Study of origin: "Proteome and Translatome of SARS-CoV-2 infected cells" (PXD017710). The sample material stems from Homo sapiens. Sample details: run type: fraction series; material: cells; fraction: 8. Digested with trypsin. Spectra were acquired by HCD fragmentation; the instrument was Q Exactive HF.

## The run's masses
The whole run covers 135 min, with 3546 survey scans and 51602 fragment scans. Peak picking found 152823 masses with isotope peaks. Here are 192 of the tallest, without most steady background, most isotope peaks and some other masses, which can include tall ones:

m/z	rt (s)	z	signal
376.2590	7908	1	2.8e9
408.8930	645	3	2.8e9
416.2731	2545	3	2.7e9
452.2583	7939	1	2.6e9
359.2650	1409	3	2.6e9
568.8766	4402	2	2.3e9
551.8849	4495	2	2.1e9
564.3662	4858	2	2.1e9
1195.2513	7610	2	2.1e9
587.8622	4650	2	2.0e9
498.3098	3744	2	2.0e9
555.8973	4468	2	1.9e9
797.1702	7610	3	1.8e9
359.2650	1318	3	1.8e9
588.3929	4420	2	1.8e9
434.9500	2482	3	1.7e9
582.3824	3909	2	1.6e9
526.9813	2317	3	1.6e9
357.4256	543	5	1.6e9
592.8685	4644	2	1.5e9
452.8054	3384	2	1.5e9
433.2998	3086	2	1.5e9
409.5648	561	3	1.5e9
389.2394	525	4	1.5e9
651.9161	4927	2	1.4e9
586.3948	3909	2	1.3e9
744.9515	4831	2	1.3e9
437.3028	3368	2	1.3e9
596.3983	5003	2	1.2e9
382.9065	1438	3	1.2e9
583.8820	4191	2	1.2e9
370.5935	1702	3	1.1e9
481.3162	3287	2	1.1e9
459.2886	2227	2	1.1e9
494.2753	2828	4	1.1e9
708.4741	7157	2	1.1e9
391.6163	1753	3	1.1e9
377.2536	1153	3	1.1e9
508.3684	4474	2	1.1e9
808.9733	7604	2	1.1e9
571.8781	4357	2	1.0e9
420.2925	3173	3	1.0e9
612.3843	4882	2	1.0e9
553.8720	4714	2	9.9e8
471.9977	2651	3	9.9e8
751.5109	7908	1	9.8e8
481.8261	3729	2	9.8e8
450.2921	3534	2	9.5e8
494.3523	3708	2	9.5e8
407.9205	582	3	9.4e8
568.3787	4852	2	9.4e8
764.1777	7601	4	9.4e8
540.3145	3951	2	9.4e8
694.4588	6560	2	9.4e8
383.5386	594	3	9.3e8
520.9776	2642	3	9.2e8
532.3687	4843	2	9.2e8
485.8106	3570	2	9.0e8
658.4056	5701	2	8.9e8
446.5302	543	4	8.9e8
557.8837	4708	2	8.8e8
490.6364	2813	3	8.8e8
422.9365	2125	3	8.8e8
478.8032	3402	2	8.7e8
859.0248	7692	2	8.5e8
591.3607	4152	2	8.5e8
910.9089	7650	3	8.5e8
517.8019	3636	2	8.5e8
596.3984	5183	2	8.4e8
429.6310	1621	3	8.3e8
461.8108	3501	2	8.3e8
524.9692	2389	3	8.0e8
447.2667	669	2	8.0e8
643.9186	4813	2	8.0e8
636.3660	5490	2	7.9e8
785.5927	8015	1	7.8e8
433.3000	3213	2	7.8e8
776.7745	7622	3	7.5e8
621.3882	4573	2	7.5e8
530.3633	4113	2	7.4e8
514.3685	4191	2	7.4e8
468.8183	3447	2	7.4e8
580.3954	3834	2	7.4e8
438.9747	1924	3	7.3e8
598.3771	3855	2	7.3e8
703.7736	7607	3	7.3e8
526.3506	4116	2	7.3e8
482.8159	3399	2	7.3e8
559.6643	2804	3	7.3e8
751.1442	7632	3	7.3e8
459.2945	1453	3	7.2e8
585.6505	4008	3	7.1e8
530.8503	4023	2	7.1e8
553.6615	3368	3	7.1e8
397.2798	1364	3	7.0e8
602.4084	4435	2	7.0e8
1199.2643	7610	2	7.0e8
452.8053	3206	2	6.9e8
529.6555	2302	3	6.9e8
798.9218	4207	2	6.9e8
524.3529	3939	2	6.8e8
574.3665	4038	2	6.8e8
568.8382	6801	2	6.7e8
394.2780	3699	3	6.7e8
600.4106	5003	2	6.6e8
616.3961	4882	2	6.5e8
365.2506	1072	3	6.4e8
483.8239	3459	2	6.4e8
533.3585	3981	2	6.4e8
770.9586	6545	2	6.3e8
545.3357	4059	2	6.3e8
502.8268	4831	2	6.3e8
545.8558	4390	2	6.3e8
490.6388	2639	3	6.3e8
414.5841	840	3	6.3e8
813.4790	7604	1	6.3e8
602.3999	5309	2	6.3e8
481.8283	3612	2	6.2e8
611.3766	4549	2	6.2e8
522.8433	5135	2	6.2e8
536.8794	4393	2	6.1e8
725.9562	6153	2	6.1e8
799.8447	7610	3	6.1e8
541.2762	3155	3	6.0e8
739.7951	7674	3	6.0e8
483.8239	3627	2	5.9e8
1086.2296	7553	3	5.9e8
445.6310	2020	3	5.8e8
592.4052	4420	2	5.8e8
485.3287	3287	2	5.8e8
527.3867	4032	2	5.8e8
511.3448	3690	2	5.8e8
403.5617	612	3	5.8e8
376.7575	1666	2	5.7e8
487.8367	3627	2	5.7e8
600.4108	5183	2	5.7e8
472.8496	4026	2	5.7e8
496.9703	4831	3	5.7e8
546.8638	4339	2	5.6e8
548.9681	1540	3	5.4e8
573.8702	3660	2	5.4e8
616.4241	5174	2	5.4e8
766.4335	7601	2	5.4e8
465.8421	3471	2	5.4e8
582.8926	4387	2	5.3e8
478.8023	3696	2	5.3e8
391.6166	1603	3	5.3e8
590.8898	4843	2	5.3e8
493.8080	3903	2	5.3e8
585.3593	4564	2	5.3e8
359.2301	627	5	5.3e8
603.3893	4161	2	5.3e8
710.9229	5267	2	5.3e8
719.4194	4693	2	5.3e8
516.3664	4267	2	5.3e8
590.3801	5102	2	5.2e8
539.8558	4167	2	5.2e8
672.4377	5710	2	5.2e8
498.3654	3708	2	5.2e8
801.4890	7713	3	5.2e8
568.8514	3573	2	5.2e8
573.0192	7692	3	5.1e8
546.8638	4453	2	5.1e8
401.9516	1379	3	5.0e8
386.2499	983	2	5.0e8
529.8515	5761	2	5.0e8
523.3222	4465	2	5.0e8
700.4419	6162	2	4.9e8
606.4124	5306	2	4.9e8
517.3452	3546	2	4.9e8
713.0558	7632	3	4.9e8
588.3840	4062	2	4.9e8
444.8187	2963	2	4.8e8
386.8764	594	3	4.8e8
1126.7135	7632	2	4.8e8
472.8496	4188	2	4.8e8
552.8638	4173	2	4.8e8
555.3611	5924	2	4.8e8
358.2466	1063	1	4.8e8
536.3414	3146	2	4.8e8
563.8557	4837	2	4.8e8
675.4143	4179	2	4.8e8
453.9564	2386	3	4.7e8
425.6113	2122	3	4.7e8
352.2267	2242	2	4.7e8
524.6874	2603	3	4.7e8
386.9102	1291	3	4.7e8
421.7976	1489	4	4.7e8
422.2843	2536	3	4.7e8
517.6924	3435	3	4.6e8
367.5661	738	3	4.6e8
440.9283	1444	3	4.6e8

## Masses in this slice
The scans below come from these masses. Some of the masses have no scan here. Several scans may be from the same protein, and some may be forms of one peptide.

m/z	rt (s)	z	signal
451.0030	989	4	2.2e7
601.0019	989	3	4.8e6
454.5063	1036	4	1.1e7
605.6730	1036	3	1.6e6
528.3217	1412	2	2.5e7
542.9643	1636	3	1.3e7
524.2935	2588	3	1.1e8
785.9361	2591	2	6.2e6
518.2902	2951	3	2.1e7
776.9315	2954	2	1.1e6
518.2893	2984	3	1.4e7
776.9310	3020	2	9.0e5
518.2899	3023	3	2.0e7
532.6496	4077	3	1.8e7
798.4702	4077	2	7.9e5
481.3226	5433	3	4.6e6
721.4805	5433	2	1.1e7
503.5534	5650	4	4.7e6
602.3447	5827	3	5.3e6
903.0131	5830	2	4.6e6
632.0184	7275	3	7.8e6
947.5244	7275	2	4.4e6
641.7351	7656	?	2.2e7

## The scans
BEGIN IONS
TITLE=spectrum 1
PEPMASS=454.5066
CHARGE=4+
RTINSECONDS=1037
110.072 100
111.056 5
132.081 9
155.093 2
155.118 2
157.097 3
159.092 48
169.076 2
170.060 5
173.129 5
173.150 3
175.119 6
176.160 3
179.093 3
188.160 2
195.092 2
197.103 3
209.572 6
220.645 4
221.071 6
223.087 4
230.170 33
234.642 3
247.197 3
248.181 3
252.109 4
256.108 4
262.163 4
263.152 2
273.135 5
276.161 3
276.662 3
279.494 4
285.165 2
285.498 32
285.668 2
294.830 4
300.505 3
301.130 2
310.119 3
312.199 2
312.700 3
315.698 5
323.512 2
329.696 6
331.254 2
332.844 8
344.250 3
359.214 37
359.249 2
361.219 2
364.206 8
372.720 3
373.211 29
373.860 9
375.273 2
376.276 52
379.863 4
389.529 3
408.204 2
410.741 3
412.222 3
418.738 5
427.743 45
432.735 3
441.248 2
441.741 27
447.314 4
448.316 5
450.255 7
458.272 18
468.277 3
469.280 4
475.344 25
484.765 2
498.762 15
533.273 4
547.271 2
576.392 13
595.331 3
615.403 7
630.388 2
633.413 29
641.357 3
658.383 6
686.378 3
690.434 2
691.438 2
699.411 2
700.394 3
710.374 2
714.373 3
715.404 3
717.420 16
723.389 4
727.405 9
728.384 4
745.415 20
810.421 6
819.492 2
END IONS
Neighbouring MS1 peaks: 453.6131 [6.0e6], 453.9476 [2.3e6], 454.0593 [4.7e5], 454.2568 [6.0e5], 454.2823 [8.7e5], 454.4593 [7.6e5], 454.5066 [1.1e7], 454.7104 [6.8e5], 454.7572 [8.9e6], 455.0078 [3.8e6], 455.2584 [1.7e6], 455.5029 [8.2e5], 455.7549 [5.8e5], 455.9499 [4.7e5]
Suggested sequence: [TMT6plex]-R[Methyl]GGSGSHNWGTVK[TMT6plex]
Estimated probability: 0.85
Alternative assignments: none of these (prob. 0.15)
From: SERPINE1 mRNA-binding protein 1 (SERBP1, Q8NC51)
Peak labels:
110.072	H immonium
376.276	y1
159.092	W immonium
230.170	cleaved tag
633.413	y4
373.211	b6^2
441.741	b7^2
475.344	y2
745.415	b6
717.420	a6
498.762	b8^2
576.392	y3
727.405	b6-H2O
332.844	b8^3
364.206	b6-H2O^2
615.403	y4-H2O
658.383	b5
329.696	b5^2
273.135	int. NW-CO
728.384	b6-NH3
252.109	int. HN
220.645	b2-NH3^2
294.830	b7^3
432.735	b7-H2O^2
641.357	b5-NH3
301.130	int. NW
359.249	y1-NH3
630.388	a5
819.492	y5

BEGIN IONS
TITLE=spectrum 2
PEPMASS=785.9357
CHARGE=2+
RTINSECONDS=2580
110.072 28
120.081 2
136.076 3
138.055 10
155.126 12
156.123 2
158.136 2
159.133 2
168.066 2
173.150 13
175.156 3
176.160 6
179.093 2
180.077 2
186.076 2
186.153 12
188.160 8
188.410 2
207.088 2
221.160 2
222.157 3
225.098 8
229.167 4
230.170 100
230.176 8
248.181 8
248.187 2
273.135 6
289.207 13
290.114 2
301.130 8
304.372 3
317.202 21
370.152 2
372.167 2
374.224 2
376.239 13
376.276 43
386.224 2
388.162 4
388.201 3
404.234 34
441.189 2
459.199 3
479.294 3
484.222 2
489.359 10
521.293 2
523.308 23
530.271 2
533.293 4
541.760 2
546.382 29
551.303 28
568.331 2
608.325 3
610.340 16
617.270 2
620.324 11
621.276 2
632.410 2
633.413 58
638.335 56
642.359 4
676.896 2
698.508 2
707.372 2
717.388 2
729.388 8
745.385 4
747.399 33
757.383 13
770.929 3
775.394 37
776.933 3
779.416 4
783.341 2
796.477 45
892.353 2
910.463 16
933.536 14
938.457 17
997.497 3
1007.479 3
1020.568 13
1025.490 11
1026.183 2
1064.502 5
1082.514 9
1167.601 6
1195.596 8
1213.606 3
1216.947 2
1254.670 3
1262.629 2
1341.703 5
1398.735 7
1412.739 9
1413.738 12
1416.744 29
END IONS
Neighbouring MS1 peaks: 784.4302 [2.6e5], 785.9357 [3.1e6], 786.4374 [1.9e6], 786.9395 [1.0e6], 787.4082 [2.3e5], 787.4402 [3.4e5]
Suggested sequence: [TMT6plex]-SSFSHYSGLK[TMT6plex]
Estimated probability: 0.99
Alternative assignments: n/a
From: SERPINE1 mRNA-binding protein 1 (SERBP1, Q8NC51)
Peak labels:
230.170	cleaved tag
633.413	y4
638.335	b4
796.477	y5
376.276	y1
775.394	b5
404.234	b2
747.399	a5
546.382	y3
110.072	H immonium
551.303	b3
523.308	a3
317.202	b1
938.457	b6
910.463	a6
610.340	a4
933.536	y6
289.207	a1
1020.568	y7
757.383	b5-H2O
376.239	a2
620.324	b4-H2O
1025.490	b7
489.359	y2
1082.514	b8
301.130	int. HY
225.098	int. SH
1195.596	b9
1167.601	a9
273.135	int. HY-CO
1064.502	b8-H2O
533.293	b3-H2O
388.162	int. SHY
388.201	b5^2
1254.670	y9
776.933	p-H2O^2
997.497	a7
459.199	int. SFSH
136.076	Y immonium
1007.479	b7-H2O
386.224	b2-H2O
120.081	F immonium
207.088	int. SH-H2O
541.760	b8^2
370.152	int. SHY-H2O
372.167	int. FSH

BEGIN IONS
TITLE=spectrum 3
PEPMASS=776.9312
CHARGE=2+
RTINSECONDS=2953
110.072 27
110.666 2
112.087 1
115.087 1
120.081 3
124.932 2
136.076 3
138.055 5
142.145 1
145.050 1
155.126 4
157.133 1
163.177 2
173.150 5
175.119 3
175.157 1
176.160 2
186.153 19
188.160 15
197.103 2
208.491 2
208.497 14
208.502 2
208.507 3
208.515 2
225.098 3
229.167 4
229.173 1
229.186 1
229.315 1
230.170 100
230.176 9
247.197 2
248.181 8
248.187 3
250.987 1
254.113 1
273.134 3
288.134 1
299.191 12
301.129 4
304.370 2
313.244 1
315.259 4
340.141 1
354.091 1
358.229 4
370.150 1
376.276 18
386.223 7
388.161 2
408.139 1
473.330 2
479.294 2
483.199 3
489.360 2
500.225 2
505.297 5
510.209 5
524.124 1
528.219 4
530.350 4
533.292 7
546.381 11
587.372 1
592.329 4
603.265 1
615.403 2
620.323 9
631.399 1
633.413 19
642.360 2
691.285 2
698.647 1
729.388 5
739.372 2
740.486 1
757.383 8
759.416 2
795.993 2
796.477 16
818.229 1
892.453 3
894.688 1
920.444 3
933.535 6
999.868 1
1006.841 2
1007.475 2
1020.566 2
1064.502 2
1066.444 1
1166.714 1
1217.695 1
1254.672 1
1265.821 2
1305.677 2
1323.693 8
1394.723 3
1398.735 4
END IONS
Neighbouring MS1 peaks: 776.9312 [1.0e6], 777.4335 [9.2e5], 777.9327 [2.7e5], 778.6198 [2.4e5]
Compared with scan 2, this peptide measures about 18.01 Da lighter. The peaks in common include that scan's y1, y2, y3, y4, y5, y6, y7 and y9. Moved by the same mass: scan 2's b1 to 299.191, b2 to 386.223, b3 to 533.292, b4 to 620.323, b5 to 757.383.
Suggested sequence: [TMT6plex]-S[Dehydrated]SFSHYSGLK[TMT6plex]
Estimated probability: 0.90
Alternative assignments: n/a
From: SERPINE1 mRNA-binding protein 1 (SERBP1, Q8NC51)
Peak labels:
230.170	cleaved tag
110.072	H immonium
633.413	y4
376.276	y1
796.477	y5
299.191	b1
546.381	y3
620.323	b4
757.383	b5
533.292	b3
386.223	b2
933.535	y6
729.388	a5
505.297	a3
358.229	a2
592.329	a4
120.081	F immonium
136.076	Y immonium
920.444	b6
892.453	a6
1064.502	b8
615.403	y4-H2O
489.360	y2
388.161	int. SHY
1020.566	y7
739.372	b5-H2O
1007.475	b7
1254.672	y9
370.150	int. SHY-H2O

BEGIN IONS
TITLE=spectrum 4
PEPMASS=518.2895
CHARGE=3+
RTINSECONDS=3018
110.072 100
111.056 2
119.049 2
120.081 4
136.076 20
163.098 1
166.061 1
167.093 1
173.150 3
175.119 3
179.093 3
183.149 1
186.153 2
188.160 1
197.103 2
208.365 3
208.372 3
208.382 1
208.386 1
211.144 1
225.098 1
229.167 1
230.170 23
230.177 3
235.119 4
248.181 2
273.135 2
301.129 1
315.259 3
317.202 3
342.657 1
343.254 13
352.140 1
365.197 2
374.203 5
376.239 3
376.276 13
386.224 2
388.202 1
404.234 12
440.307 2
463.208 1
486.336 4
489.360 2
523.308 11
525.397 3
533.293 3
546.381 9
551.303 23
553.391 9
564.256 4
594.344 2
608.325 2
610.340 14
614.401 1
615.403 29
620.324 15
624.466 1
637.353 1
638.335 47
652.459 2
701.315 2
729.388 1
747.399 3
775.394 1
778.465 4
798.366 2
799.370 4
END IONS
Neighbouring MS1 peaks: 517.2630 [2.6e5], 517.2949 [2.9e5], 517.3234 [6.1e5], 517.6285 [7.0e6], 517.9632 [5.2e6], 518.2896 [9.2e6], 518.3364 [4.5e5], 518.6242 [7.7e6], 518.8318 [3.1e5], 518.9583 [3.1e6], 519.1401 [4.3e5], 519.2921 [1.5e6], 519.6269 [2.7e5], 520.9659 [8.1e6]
Same neutral mass as scan 3, in a different charge state. A modification may sit on another residue here, which would move the fragments between the two sites. Shared peaks include that scan's y1, y2 and y3.
Suggested sequence: [TMT6plex]-SSFSHYS[Dehydrated]GLK[TMT6plex]
Estimated probability: 0.90
Alternative assignments: n/a
From: SERPINE1 mRNA-binding protein 1 (SERBP1, Q8NC51)
Peak labels:
110.072	H immonium
638.335	b4
615.403	y4
551.303	b3
230.170	cleaved tag
136.076	Y immonium
620.324	b4-H2O
610.340	a4
376.276	y1
404.234	b2
523.308	a3
546.381	y3
778.465	y5
120.081	F immonium
317.202	b1
747.399	a5
376.239	a2
533.293	b3-H2O
197.103	int. SH-CO
273.135	int. HY-CO
386.224	b2-H2O
489.360	y2
388.202	b5^2
775.394	b5
301.129	int. HY
225.098	int. SH

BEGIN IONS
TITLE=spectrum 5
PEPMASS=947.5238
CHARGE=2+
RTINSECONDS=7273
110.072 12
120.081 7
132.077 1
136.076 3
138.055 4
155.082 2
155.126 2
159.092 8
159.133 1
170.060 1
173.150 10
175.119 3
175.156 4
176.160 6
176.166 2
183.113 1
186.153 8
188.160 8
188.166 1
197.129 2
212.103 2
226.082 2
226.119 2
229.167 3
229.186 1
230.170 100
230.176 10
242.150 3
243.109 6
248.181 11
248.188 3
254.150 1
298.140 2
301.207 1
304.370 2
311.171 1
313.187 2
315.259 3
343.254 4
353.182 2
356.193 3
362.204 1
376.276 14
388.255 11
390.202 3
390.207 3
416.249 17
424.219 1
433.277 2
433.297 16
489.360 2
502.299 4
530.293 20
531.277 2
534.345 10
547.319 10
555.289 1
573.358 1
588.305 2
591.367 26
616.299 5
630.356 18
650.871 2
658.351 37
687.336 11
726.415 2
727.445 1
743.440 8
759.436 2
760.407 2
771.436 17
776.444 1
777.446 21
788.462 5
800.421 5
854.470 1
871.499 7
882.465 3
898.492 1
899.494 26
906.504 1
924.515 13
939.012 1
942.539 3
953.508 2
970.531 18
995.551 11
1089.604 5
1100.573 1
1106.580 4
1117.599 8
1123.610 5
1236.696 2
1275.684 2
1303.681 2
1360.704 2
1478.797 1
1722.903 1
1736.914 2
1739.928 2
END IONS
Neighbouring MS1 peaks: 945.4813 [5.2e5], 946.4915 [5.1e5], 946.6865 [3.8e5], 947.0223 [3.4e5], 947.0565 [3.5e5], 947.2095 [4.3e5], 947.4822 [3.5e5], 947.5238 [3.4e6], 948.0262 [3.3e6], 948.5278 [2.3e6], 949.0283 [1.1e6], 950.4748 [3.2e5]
Suggested sequence: [TMT6plex]-WNQLQAFWGTGK[TMT6plex]
Estimated probability: 0.99
Alternative assignments: n/a
From: Nucleoporin p54 (NUP54, Q7Z3B4)
Peak labels:
230.170	cleaved tag
658.351	b3
899.494	b5
591.367	y4
777.446	y5
530.293	b2
630.356	a3
970.531	b6
416.249	b1
771.436	b4
433.297	y2
376.276	y1
924.515	y6
995.551	y7
388.255	a1
534.345	y3
159.092	W immonium
1117.599	b7
743.440	a4
120.081	F immonium
871.499	a5
243.109	int. NQ
1089.604	a7
1123.610	y8
1106.580	y8-NH3
502.299	a2
942.539	a6
882.465	b5-NH3
356.193	int. NQL
242.150	int. QL
1236.696	y9
313.187	int. LQA
759.436	y5-H2O
1360.704	b9
953.508	b6-NH3
1275.684	a8
1303.681	b8
1100.573	b7-NH3
906.504	y6-H2O
1478.797	y11
573.358	y4-H2O
939.012	p-NH3^2

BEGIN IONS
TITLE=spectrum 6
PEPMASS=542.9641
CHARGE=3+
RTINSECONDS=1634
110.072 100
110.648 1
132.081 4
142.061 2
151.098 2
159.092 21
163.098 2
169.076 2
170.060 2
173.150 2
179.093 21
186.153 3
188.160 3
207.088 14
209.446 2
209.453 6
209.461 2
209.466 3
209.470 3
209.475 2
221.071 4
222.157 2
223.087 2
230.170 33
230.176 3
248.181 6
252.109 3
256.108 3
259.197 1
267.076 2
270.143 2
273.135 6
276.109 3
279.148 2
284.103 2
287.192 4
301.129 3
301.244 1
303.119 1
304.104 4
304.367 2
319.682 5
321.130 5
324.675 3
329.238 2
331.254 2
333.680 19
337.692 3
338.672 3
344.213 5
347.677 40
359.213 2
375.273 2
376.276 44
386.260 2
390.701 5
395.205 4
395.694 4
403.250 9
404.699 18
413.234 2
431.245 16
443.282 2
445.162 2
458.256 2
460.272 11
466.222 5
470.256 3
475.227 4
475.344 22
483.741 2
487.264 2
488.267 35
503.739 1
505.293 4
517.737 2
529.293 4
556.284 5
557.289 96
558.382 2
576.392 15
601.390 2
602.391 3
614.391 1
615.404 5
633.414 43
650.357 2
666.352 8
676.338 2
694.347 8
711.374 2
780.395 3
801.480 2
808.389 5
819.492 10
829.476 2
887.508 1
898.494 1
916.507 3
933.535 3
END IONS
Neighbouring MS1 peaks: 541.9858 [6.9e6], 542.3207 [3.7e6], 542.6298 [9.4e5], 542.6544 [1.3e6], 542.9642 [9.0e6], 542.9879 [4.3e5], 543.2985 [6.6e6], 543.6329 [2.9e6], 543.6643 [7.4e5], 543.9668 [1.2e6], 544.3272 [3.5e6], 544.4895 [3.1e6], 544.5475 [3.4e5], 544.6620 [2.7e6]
Against scan 1, the neutral mass is about 188.13 Da lighter. Recurring here: scan 1's y1, y2, y3, y4 and y5. Moved by the same mass, divided by the ion's charge: that scan's b6 to 557.289 (b5 here), b7^2 to 347.677 (b6^2 here), b8^2 to 404.699 (b7^2 here).
Suggested sequence: [TMT6plex]-GGSGS[Dehydrated]HNWGTVK[TMT6plex]
Estimated probability: 0.90
Alternative assignments: n/a
From: SERPINE1 mRNA-binding protein 1 (SERBP1, Q8NC51)
Peak labels:
110.072	H immonium
557.289	b5
376.276	y1
633.414	y4
347.677	b6^2
488.267	b4
230.170	cleaved tag
475.344	y2
159.092	W immonium
179.093	int. S[Dehydrated]H-CO
404.699	b7^2
431.245	b3
576.392	y3
207.088	int. S[Dehydrated]H
460.272	a4
819.492	y5
403.250	a3
694.347	b6
666.352	a6
273.135	int. NW-CO
344.213	b2
615.404	y4-H2O
321.130	int. S[Dehydrated]HN
808.389	b7
529.293	a5
395.694	b7-H2O^2
287.192	b1
933.535	y6
338.672	b6-H2O^2
470.256	b4-H2O
301.129	int. NW
916.507	y6-NH3
252.109	int. HN
780.395	a7
801.480	y5-H2O
558.382	y3-H2O
413.234	b3-H2O
676.338	b6-H2O
517.737	b9-NH3^2
259.197	a1
303.119	int. S[Dehydrated]HN-H2O

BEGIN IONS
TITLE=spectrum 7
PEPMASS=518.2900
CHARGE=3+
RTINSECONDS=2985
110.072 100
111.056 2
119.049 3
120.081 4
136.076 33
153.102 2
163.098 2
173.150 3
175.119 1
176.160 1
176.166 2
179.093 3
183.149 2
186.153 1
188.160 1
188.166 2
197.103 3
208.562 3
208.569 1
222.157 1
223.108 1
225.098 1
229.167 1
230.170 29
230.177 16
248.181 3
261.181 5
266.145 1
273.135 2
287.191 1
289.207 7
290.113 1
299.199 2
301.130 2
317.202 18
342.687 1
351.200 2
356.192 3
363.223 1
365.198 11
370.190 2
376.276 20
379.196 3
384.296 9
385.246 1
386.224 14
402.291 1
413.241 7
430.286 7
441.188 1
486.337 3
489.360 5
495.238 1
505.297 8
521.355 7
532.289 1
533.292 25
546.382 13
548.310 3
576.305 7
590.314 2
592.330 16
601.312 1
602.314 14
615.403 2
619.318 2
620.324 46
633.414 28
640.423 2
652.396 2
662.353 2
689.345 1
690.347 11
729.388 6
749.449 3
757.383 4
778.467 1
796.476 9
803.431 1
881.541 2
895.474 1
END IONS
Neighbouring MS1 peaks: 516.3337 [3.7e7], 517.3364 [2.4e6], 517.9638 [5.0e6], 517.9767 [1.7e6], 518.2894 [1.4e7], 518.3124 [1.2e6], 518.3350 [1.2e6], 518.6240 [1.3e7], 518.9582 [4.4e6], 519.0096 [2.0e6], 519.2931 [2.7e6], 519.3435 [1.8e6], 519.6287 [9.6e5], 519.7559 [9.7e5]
The same neutral mass as scan 3, at another charge. A modification may sit on another residue here, which would move the fragments between the two sites. The peaks in common include that scan's b3, b4, b5, y1, y2, y3, y4 and y5.
Suggested sequence: [TMT6plex]-SS[Dehydrated]FSHYSGLK[TMT6plex]
Estimated probability: 0.80
Alternative assignments: [TMT6plex]-SSFS[Dehydrated]HYSGLK[TMT6plex] (prob. 0.05); none of these (prob. 0.15)
The site of the modification is ambiguous.
From: SERPINE1 mRNA-binding protein 1 (SERBP1, Q8NC51)
Peak labels (first sequence):
110.072	H immonium
620.324	b4
136.076	Y immonium
230.170	cleaved tag
633.414	y4
533.292	b3
376.276	y1
317.202	b1
592.330	a4
602.314	b4-H2O
386.224	b2
546.382	y3
796.476	y5
505.297	a3
289.207	a1
729.388	a5
489.360	y2
757.383	b5
120.081	F immonium
379.196	b5^2
197.103	int. SH-CO
273.135	int. HY-CO
370.190	b5-H2O^2
615.403	y4-H2O
301.130	int. HY
225.098	int. SH
495.238	b7-H2O^2
441.188	int. S[Dehydrated]FSH
778.467	y5-H2O

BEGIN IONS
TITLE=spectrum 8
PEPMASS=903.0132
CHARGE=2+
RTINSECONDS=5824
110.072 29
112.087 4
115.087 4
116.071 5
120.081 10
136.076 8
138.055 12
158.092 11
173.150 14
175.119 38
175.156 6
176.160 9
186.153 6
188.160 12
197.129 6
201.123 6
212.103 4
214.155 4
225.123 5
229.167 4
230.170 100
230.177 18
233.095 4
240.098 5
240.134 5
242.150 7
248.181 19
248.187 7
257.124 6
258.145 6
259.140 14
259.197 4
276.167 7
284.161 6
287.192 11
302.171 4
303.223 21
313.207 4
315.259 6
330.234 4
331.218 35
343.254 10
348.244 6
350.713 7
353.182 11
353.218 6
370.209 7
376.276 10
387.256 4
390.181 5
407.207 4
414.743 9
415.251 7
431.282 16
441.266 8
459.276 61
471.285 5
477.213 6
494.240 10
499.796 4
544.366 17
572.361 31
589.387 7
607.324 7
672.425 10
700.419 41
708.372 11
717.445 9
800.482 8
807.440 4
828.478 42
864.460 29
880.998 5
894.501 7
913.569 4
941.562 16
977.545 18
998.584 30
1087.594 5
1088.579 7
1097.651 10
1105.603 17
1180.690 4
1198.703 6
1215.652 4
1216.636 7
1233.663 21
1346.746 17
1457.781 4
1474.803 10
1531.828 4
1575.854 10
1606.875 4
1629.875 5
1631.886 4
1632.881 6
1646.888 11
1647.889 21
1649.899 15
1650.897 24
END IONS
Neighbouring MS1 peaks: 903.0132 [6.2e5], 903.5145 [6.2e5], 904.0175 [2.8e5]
Suggested sequence: [TMT6plex]-TQLQQLGVTLSMTR
Estimated probability: 0.99
Alternative assignments: n/a
From: Nucleoporin p54 (NUP54, Q7Z3B4)
Peak labels:
230.170	cleaved tag
459.276	b2
828.478	b5
700.419	b4
175.119	y1
331.218	b1
572.361	b3
998.584	b7
864.460	y8
1233.663	y11
303.223	a1
977.545	y9
544.366	a3
1105.603	y10
1346.746	y12
431.282	a2
941.562	b6
259.140	y2-NH3
708.372	y6
158.092	y1-NH3
1097.651	b8
1474.803	y13
672.425	a4
494.240	y4
800.482	a5
441.266	b2-H2O
276.167	y2
894.501	p-NH3^2
242.150	int. QL
1216.636	y11-NH3
607.324	y5
1088.579	y10-NH3
370.209	int. QLQ
1198.703	b9
284.161	int. TLS-H2O
258.145	int. GVT
257.124	int. QQ
201.123	int. VT
477.213	y4-NH3
1087.594	y10-H2O
390.181	y3-NH3
240.134	int. GVT-H2O
112.087	R-NH3 immonium
807.440	y7
1457.781	y13-NH3
407.207	y3
913.569	a6
302.171	int. TLS
233.095	int. MT
1180.690	b9-H2O
214.155	int. QL-CO
1215.652	y11-H2O

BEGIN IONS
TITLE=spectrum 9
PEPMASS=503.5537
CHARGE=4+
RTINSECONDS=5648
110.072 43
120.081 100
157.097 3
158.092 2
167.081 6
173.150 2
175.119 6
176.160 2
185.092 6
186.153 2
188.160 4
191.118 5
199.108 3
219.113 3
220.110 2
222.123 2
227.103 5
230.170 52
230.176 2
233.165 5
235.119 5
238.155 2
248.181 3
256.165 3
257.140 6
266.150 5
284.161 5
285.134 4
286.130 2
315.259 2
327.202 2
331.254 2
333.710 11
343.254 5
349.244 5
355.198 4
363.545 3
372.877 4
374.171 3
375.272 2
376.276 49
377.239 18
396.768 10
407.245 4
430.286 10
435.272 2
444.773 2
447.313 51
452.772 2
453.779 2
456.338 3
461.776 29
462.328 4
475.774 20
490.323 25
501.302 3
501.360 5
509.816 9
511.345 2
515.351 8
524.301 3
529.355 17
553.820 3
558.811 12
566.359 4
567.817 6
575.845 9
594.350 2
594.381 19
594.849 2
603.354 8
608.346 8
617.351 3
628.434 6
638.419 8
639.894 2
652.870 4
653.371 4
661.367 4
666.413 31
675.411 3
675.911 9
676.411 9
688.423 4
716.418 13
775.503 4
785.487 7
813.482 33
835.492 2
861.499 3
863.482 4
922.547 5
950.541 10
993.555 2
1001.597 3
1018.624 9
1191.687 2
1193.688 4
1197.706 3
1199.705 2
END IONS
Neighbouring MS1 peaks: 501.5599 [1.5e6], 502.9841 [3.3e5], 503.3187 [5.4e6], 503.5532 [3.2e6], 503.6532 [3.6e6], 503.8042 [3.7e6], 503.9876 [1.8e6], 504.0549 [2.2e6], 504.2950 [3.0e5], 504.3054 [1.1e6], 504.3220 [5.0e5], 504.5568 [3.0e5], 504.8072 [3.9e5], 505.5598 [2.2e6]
Suggested sequence: [TMT6plex]-LSVHFHPSVALFAK[TMT6plex]
Estimated probability: 0.99
Alternative assignments: n/a
From: CCAAT/enhancer-binding protein zeta (CEBPZ, Q03701)
Peak labels:
120.081	F immonium
230.170	cleaved tag
447.313	y2
376.276	y1
110.072	H immonium
813.482	b5
666.413	b4
475.774	b6^2
594.381	y3
529.355	b3
558.811	b8-H2O^2
333.710	b4^2
430.286	b2
950.541	b6
608.346	b9-H2O^2
638.419	a4
785.487	a5
567.817	b8^2
185.092	int. PS
257.140	int. HF-CO
167.081	int. PS-H2O
266.150	int. PSV-H2O
284.161	int. PSV
922.547	a6
343.254	b1
191.118	int. FA-CO
235.119	int. HP
501.360	a3
285.134	int. HF
653.371	b10^2 isotope
407.245	b5^2
355.198	int. PSVA
652.870	b10^2
219.113	int. FA
524.301	b7^2
617.351	b9^2
157.097	int. PS-CO
315.259	a1
511.345	b3-H2O

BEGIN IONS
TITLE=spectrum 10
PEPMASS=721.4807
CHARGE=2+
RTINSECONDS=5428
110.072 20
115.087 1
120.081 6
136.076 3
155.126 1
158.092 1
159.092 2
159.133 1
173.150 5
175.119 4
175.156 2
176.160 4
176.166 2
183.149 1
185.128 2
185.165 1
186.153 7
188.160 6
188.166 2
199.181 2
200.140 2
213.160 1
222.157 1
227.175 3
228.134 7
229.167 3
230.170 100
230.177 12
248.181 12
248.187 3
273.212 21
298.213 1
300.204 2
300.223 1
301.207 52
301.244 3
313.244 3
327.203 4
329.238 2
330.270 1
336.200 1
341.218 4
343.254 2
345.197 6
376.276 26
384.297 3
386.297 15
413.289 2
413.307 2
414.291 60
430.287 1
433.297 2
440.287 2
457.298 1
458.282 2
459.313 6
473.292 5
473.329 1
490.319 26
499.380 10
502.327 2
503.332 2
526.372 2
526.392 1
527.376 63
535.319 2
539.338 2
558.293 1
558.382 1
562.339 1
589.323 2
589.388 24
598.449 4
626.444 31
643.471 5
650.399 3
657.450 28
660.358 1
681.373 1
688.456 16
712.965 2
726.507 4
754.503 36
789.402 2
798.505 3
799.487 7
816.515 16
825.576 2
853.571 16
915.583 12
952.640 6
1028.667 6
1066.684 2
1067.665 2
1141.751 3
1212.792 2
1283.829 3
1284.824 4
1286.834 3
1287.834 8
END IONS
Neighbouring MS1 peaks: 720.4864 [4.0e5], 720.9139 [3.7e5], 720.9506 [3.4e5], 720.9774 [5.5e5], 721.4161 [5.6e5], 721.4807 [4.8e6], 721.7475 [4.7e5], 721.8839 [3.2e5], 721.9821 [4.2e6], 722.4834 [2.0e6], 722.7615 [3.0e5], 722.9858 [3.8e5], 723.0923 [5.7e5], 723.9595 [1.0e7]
Suggested sequence: [TMT6plex]-ALLVQVVNK[TMT6plex]
Estimated probability: 0.99
Alternative assignments: n/a
From: CCAAT/enhancer-binding protein zeta (CEBPZ, Q03701)
Peak labels:
230.170	cleaved tag
527.376	b3
414.291	b2
301.207	b1
754.503	b5
626.444	b4
490.319	y2
376.276	y1
589.388	y3
273.212	a1
853.571	b6
688.456	y4
816.515	y5
386.297	a2
915.583	y6
499.380	a3
228.134	int. VQ
799.487	y5-NH3
1028.667	y7
952.640	b7
473.292	y2-NH3
327.203	int. VQV
726.507	a5
341.218	int. LVQ
598.449	a4
227.175	int. LL
1141.751	y8
825.576	a6
440.287	int. LVQV
199.181	int. LL-CO
712.965	p-NH3^2
200.140	int. VQ-CO
1066.684	b8
213.160	int. LV
185.165	int. LV-CO

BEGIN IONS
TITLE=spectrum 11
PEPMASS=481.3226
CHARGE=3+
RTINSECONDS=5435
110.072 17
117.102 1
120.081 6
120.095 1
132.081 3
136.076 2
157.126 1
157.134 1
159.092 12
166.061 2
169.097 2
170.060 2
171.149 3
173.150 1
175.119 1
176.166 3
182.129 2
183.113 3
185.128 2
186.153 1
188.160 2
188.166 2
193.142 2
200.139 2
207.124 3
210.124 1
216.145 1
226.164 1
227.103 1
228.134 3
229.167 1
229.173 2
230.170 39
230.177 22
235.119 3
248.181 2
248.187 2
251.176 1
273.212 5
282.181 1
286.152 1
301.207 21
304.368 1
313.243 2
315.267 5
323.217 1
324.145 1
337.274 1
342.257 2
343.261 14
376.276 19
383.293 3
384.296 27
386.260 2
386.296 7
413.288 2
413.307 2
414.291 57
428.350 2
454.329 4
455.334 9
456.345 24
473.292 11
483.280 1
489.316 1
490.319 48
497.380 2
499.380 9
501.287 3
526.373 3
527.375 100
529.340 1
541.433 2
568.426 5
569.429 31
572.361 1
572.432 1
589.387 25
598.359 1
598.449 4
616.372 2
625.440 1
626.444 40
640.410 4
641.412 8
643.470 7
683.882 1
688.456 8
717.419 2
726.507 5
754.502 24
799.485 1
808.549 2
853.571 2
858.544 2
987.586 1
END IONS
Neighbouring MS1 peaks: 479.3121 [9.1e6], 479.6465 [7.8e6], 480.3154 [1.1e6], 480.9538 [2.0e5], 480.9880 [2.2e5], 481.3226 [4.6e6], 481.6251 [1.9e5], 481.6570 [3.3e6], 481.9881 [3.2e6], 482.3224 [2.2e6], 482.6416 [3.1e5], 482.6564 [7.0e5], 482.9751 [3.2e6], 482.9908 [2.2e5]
Same neutral mass as scan 10, in a different charge state and at about the same time. The peaks in common include that scan's b3, b4, b5, b6, y1, y2, y3 and y4.
Suggested sequence: [TMT6plex]-ALLVQVVNK[TMT6plex]
Estimated probability: 0.99
Alternative assignments: n/a
From: CCAAT/enhancer-binding protein zeta (CEBPZ, Q03701)
Peak labels:
527.375	b3
414.291	b2
490.319	y2
626.444	b4
230.170	cleaved tag
589.387	y3
754.502	b5
301.207	b1
376.276	y1
473.292	y2-NH3
499.380	a3
688.456	y4
386.296	a2
273.212	a1
726.507	a5
598.449	a4
228.134	int. VQ
200.139	int. VQ-CO
853.571	b6
572.361	y3-NH3
799.485	y5-NH3

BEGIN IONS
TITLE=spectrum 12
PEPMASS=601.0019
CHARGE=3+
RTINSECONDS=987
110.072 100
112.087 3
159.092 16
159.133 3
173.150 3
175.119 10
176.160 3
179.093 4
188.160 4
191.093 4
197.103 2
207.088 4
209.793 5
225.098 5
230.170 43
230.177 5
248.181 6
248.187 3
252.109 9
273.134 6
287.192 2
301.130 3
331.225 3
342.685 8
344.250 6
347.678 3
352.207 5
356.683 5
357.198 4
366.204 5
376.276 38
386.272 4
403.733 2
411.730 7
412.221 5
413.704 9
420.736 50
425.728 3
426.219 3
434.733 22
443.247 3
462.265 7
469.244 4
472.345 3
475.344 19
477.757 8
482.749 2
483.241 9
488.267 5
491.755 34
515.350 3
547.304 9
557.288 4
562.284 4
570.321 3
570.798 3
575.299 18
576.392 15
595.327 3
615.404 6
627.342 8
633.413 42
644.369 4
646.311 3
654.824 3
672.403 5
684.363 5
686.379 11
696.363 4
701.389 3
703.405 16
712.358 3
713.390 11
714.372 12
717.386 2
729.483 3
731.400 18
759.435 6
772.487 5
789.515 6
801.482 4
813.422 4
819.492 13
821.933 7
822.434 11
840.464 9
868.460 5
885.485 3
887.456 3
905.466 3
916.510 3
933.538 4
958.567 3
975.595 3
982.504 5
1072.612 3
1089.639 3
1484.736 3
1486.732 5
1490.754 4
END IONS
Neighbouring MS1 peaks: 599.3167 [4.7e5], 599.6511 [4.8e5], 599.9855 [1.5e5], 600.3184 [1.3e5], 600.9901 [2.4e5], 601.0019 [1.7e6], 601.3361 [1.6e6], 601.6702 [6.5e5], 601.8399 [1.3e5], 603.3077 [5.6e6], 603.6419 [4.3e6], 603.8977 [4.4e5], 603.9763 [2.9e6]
Relative to scan 1, the neutral mass is about 14.01 Da lighter. Shared peaks include that scan's y1, y2, y3, y4 and y5. Shifted by that mass, divided by the ion's charge: that scan's b5 to 644.369, b6 to 731.400, b6^2 to 366.204, b7^2 to 434.733, b8^2 to 491.755.
Suggested sequence: [TMT6plex]-RGGSGSHNWGTVK[TMT6plex]
Estimated probability: 0.99
Alternative assignments: n/a
From: SERPINE1 mRNA-binding protein 1 (SERBP1, Q8NC51)
Peak labels:
110.072	H immonium
230.170	cleaved tag
633.413	y4
376.276	y1
491.755	b8^2
434.733	b7^2
475.344	y2
731.400	b6
703.405	a6
159.092	W immonium
576.392	y3
819.492	y5
714.372	b6-NH3
713.390	b6-H2O
252.109	int. HN
483.241	b8-NH3^2
840.464	a7
627.342	b5-NH3
615.404	y4-H2O
273.134	int. NW-CO
868.460	b7
982.504	b8
366.204	b6^2
225.098	int. SH
386.272	b1
933.538	y6
207.088	int. SH-H2O
801.482	y5-H2O
357.198	b6-H2O^2
644.369	b5
595.327	p-NH3^3
301.130	int. NW
426.219	b7-NH3^2
654.824	b11-H2O^2
570.321	b4-NH3
425.728	b7-H2O^2
916.510	y6-NH3
112.087	R-NH3 immonium
197.103	int. SH-CO
482.749	b8-H2O^2

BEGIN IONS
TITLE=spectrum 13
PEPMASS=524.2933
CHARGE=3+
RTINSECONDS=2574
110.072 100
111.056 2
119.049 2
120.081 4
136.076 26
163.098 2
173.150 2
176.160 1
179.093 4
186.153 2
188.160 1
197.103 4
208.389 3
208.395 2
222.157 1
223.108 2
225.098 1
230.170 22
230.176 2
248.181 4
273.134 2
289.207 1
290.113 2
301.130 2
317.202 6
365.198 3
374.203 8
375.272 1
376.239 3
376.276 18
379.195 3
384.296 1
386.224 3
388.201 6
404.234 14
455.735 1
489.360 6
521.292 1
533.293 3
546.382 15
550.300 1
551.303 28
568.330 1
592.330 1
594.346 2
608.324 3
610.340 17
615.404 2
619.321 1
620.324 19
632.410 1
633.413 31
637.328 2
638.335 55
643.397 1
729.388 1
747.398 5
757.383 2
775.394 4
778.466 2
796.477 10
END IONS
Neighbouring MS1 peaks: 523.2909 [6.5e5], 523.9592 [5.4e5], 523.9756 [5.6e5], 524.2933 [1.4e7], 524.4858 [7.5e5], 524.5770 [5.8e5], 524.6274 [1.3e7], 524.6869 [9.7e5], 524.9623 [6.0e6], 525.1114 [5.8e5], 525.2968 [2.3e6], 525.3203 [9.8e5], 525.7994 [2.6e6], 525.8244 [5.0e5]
Same neutral mass as scan 2, in a different charge state and at about the same time. Recurring here: scan 2's b4, b5, b5^2, y1, y2, y3, y4 and y5.
Suggested sequence: [TMT6plex]-SSFSHYSGLK[TMT6plex]
Estimated probability: 0.99
Alternative assignments: n/a
From: SERPINE1 mRNA-binding protein 1 (SERBP1, Q8NC51)
Peak labels:
110.072	H immonium
638.335	b4
633.413	y4
551.303	b3
136.076	Y immonium
230.170	cleaved tag
620.324	b4-H2O
376.276	y1
610.340	a4
546.382	y3
404.234	b2
796.477	y5
489.360	y2
317.202	b1
388.201	b5^2
747.398	a5
775.394	b5
197.103	int. SH-CO
120.081	F immonium
376.239	a2
533.293	b3-H2O
379.195	b5-H2O^2
386.224	b2-H2O
301.130	int. HY
757.383	b5-H2O
615.404	y4-H2O
273.134	int. HY-CO
778.466	y5-H2O
289.207	a1
619.321	y9-NH3^2
225.098	int. SH

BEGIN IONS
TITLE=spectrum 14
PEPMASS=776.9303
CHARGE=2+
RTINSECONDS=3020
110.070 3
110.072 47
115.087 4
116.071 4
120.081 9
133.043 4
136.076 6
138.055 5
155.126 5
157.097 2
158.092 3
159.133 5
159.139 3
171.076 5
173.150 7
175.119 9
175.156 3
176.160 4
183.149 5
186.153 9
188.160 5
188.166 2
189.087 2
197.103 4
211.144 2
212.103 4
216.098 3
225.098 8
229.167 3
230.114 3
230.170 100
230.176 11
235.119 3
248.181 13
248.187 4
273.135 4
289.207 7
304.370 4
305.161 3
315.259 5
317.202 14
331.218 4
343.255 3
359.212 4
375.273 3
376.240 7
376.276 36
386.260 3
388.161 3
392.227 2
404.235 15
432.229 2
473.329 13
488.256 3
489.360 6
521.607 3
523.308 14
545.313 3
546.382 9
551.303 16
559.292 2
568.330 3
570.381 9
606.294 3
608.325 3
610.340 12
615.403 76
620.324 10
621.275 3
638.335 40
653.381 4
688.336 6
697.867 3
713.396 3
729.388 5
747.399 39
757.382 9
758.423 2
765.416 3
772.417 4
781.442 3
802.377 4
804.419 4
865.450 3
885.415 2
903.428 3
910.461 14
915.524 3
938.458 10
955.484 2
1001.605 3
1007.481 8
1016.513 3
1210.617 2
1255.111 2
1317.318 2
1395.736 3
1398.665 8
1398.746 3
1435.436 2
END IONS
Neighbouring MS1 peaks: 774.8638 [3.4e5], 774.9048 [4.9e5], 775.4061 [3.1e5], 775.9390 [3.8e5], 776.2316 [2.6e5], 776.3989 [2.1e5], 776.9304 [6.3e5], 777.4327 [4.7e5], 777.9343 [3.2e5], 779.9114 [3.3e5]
Same neutral mass as scan 4, at another charge and at about the same time. Recurring here: scan 4's b1, b2, b3, b4, y1, y2, y3 and y4.
Suggested sequence: [TMT6plex]-SSFSHYS[Dehydrated]GLK[TMT6plex]
Estimated probability: 0.90
Alternative assignments: n/a
From: SERPINE1 mRNA-binding protein 1 (SERBP1, Q8NC51)
Peak labels:
230.170	cleaved tag
615.403	y4
110.072	H immonium
638.335	b4
376.276	y1
551.303	b3
404.235	b2
910.461	a6
317.202	b1
523.308	a3
610.340	a4
938.458	b6
620.324	b4-H2O
757.382	b5-H2O
120.081	F immonium
546.382	y3
1007.481	b7
225.098	int. SH
289.207	a1
376.240	a2
136.076	Y immonium
489.360	y2
197.103	int. SH-CO
388.161	int. SHY
915.524	y6

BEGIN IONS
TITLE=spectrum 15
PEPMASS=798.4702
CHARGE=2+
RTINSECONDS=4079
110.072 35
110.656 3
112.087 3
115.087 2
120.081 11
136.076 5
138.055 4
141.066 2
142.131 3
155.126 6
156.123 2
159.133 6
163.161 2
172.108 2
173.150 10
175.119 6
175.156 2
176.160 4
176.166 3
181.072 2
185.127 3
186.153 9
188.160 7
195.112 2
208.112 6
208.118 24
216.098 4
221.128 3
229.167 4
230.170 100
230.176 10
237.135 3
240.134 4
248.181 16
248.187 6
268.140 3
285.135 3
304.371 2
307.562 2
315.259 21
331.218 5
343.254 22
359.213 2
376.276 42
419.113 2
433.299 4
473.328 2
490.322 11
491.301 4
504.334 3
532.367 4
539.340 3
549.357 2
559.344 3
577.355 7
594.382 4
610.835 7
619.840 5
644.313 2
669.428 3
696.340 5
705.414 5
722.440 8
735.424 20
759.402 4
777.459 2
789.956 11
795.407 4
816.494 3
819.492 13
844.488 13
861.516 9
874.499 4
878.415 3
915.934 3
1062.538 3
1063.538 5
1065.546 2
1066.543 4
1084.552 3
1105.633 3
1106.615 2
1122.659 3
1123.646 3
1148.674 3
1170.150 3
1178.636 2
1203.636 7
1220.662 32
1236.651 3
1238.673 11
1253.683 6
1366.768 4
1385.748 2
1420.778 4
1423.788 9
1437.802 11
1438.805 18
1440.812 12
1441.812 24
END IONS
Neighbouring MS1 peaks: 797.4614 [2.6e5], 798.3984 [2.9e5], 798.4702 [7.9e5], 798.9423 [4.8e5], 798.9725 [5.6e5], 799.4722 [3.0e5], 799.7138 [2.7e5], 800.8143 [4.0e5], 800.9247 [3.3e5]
Suggested sequence: [TMT6plex]-IFSQRPFDK[TMT6plex]
Estimated probability: 0.99
Alternative assignments: n/a
From: CCAAT/enhancer-binding protein zeta (CEBPZ, Q03701)
Peak labels:
230.170	cleaved tag
376.276	y1
1220.662	b8
343.254	b1
315.259	a1
735.424	y4
844.488	b5-NH3
789.956	p-NH3^2
120.081	F immonium
490.322	b2
861.516	b5
610.835	b8^2
1203.636	b8-NH3
577.355	b3
1253.683	y8
705.414	b4
491.301	y2
874.499	y5-NH3
112.087	R-NH3 immonium
1105.633	b7
1236.651	y8-NH3
559.344	b3-H2O
549.357	a3
1106.615	y7
359.213	y4-H2O^2

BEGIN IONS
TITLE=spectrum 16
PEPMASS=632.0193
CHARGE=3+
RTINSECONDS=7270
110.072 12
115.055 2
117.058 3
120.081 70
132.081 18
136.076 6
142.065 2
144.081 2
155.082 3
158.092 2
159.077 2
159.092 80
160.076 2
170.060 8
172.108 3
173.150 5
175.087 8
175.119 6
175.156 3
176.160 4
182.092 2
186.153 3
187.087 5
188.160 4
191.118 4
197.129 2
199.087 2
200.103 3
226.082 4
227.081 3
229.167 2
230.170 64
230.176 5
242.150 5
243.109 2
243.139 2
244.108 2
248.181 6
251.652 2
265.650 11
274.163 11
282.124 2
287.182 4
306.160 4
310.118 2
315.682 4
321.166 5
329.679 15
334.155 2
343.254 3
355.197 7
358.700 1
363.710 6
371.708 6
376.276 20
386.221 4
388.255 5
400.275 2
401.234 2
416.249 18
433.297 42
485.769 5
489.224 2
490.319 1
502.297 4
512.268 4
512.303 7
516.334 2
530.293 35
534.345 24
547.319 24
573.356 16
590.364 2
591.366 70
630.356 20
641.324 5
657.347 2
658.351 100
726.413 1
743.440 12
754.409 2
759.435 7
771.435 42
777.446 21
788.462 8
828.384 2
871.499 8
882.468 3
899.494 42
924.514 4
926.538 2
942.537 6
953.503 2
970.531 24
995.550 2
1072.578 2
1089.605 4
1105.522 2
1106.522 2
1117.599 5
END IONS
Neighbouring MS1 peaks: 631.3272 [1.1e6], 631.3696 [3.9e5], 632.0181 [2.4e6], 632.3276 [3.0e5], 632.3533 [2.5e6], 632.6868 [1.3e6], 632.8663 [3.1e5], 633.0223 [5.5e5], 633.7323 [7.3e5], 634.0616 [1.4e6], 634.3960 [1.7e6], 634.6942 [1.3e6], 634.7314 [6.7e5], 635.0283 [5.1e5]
The same neutral mass as scan 5, in a different charge state and at about the same time. Shared peaks include that scan's b7, y1, y2, y3, y4, y5, y6 and y7.
Suggested sequence: [TMT6plex]-WNQLQAFWGTGK[TMT6plex]
Estimated probability: 0.99
Alternative assignments: n/a
From: Nucleoporin p54 (NUP54, Q7Z3B4)
Peak labels:
658.351	b3
159.092	W immonium
120.081	F immonium
591.366	y4
230.170	cleaved tag
899.494	b5
433.297	y2
771.435	b4
530.293	b2
970.531	b6
534.345	y3
777.446	y5
376.276	y1
630.356	a3
416.249	b1
573.356	y4-H2O
743.440	a4
871.499	a5
759.435	y5-H2O
942.537	a6
242.150	int. QL
1117.599	b7
388.255	a1
641.324	b3-NH3
287.182	y4-H2O^2
1089.605	a7
306.160	int. FW-CO
502.297	a2
924.514	y6
200.103	int. QA
882.468	b5-NH3
172.108	int. QA-CO
516.334	y3-H2O
243.109	int. NQ
953.503	b6-NH3
995.550	y7
334.155	int. FW
754.409	b4-NH3
159.077	int. GT
244.108	int. WG

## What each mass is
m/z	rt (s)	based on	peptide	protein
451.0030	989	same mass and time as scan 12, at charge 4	[TMT6plex]-RGGSGSHNWGTVK[TMT6plex]	SERBP1
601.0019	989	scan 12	[TMT6plex]-RGGSGSHNWGTVK[TMT6plex]	SERBP1
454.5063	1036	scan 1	[TMT6plex]-R[Methyl]GGSGSHNWGTVK[TMT6plex]	SERBP1
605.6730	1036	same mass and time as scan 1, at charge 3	[TMT6plex]-R[Methyl]GGSGSHNWGTVK[TMT6plex]	SERBP1
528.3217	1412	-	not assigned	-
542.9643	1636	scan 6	[TMT6plex]-GGSGS[Dehydrated]HNWGTVK[TMT6plex]	SERBP1
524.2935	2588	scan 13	[TMT6plex]-SSFSHYSGLK[TMT6plex]	SERBP1
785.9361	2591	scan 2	[TMT6plex]-SSFSHYSGLK[TMT6plex]	SERBP1
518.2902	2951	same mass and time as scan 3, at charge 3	[TMT6plex]-S[Dehydrated]SFSHYSGLK[TMT6plex]	SERBP1
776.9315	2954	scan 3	[TMT6plex]-S[Dehydrated]SFSHYSGLK[TMT6plex]	SERBP1
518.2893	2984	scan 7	[TMT6plex]-SS[Dehydrated]FSHYSGLK[TMT6plex] (site uncertain)	SERBP1
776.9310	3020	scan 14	[TMT6plex]-SSFSHYS[Dehydrated]GLK[TMT6plex]	SERBP1
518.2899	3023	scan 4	[TMT6plex]-SSFSHYS[Dehydrated]GLK[TMT6plex]	SERBP1
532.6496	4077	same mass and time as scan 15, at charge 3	[TMT6plex]-IFSQRPFDK[TMT6plex]	CEBPZ
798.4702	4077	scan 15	[TMT6plex]-IFSQRPFDK[TMT6plex]	CEBPZ
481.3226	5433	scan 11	[TMT6plex]-ALLVQVVNK[TMT6plex]	CEBPZ
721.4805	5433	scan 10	[TMT6plex]-ALLVQVVNK[TMT6plex]	CEBPZ
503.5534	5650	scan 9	[TMT6plex]-LSVHFHPSVALFAK[TMT6plex]	CEBPZ
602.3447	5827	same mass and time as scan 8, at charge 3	[TMT6plex]-TQLQQLGVTLSMTR	NUP54
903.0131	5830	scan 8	[TMT6plex]-TQLQQLGVTLSMTR	NUP54
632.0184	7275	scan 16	[TMT6plex]-WNQLQAFWGTGK[TMT6plex]	NUP54
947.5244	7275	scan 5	[TMT6plex]-WNQLQAFWGTGK[TMT6plex]	NUP54
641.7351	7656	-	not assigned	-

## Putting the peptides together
- Scans 1, 2, 3, 4, 6, 7, 12, 13 and 14: 3 peptides of SERPINE1 mRNA-binding protein 1 (SERBP1, Q8NC51). These scans cover residues 202-211 and 216-228 of its 408 residues.
- Scans 5, 8 and 16: 2 peptides of Nucleoporin p54 (NUP54, Q7Z3B4). These scans cover residues 141-152 and 272-285 of its 507 residues.
- Scans 9, 10, 11 and 15: 3 peptides of CCAAT/enhancer-binding protein zeta (CEBPZ, Q03701). These scans cover residues 306-314, 382-390 and 719-732 of its 1054 residues.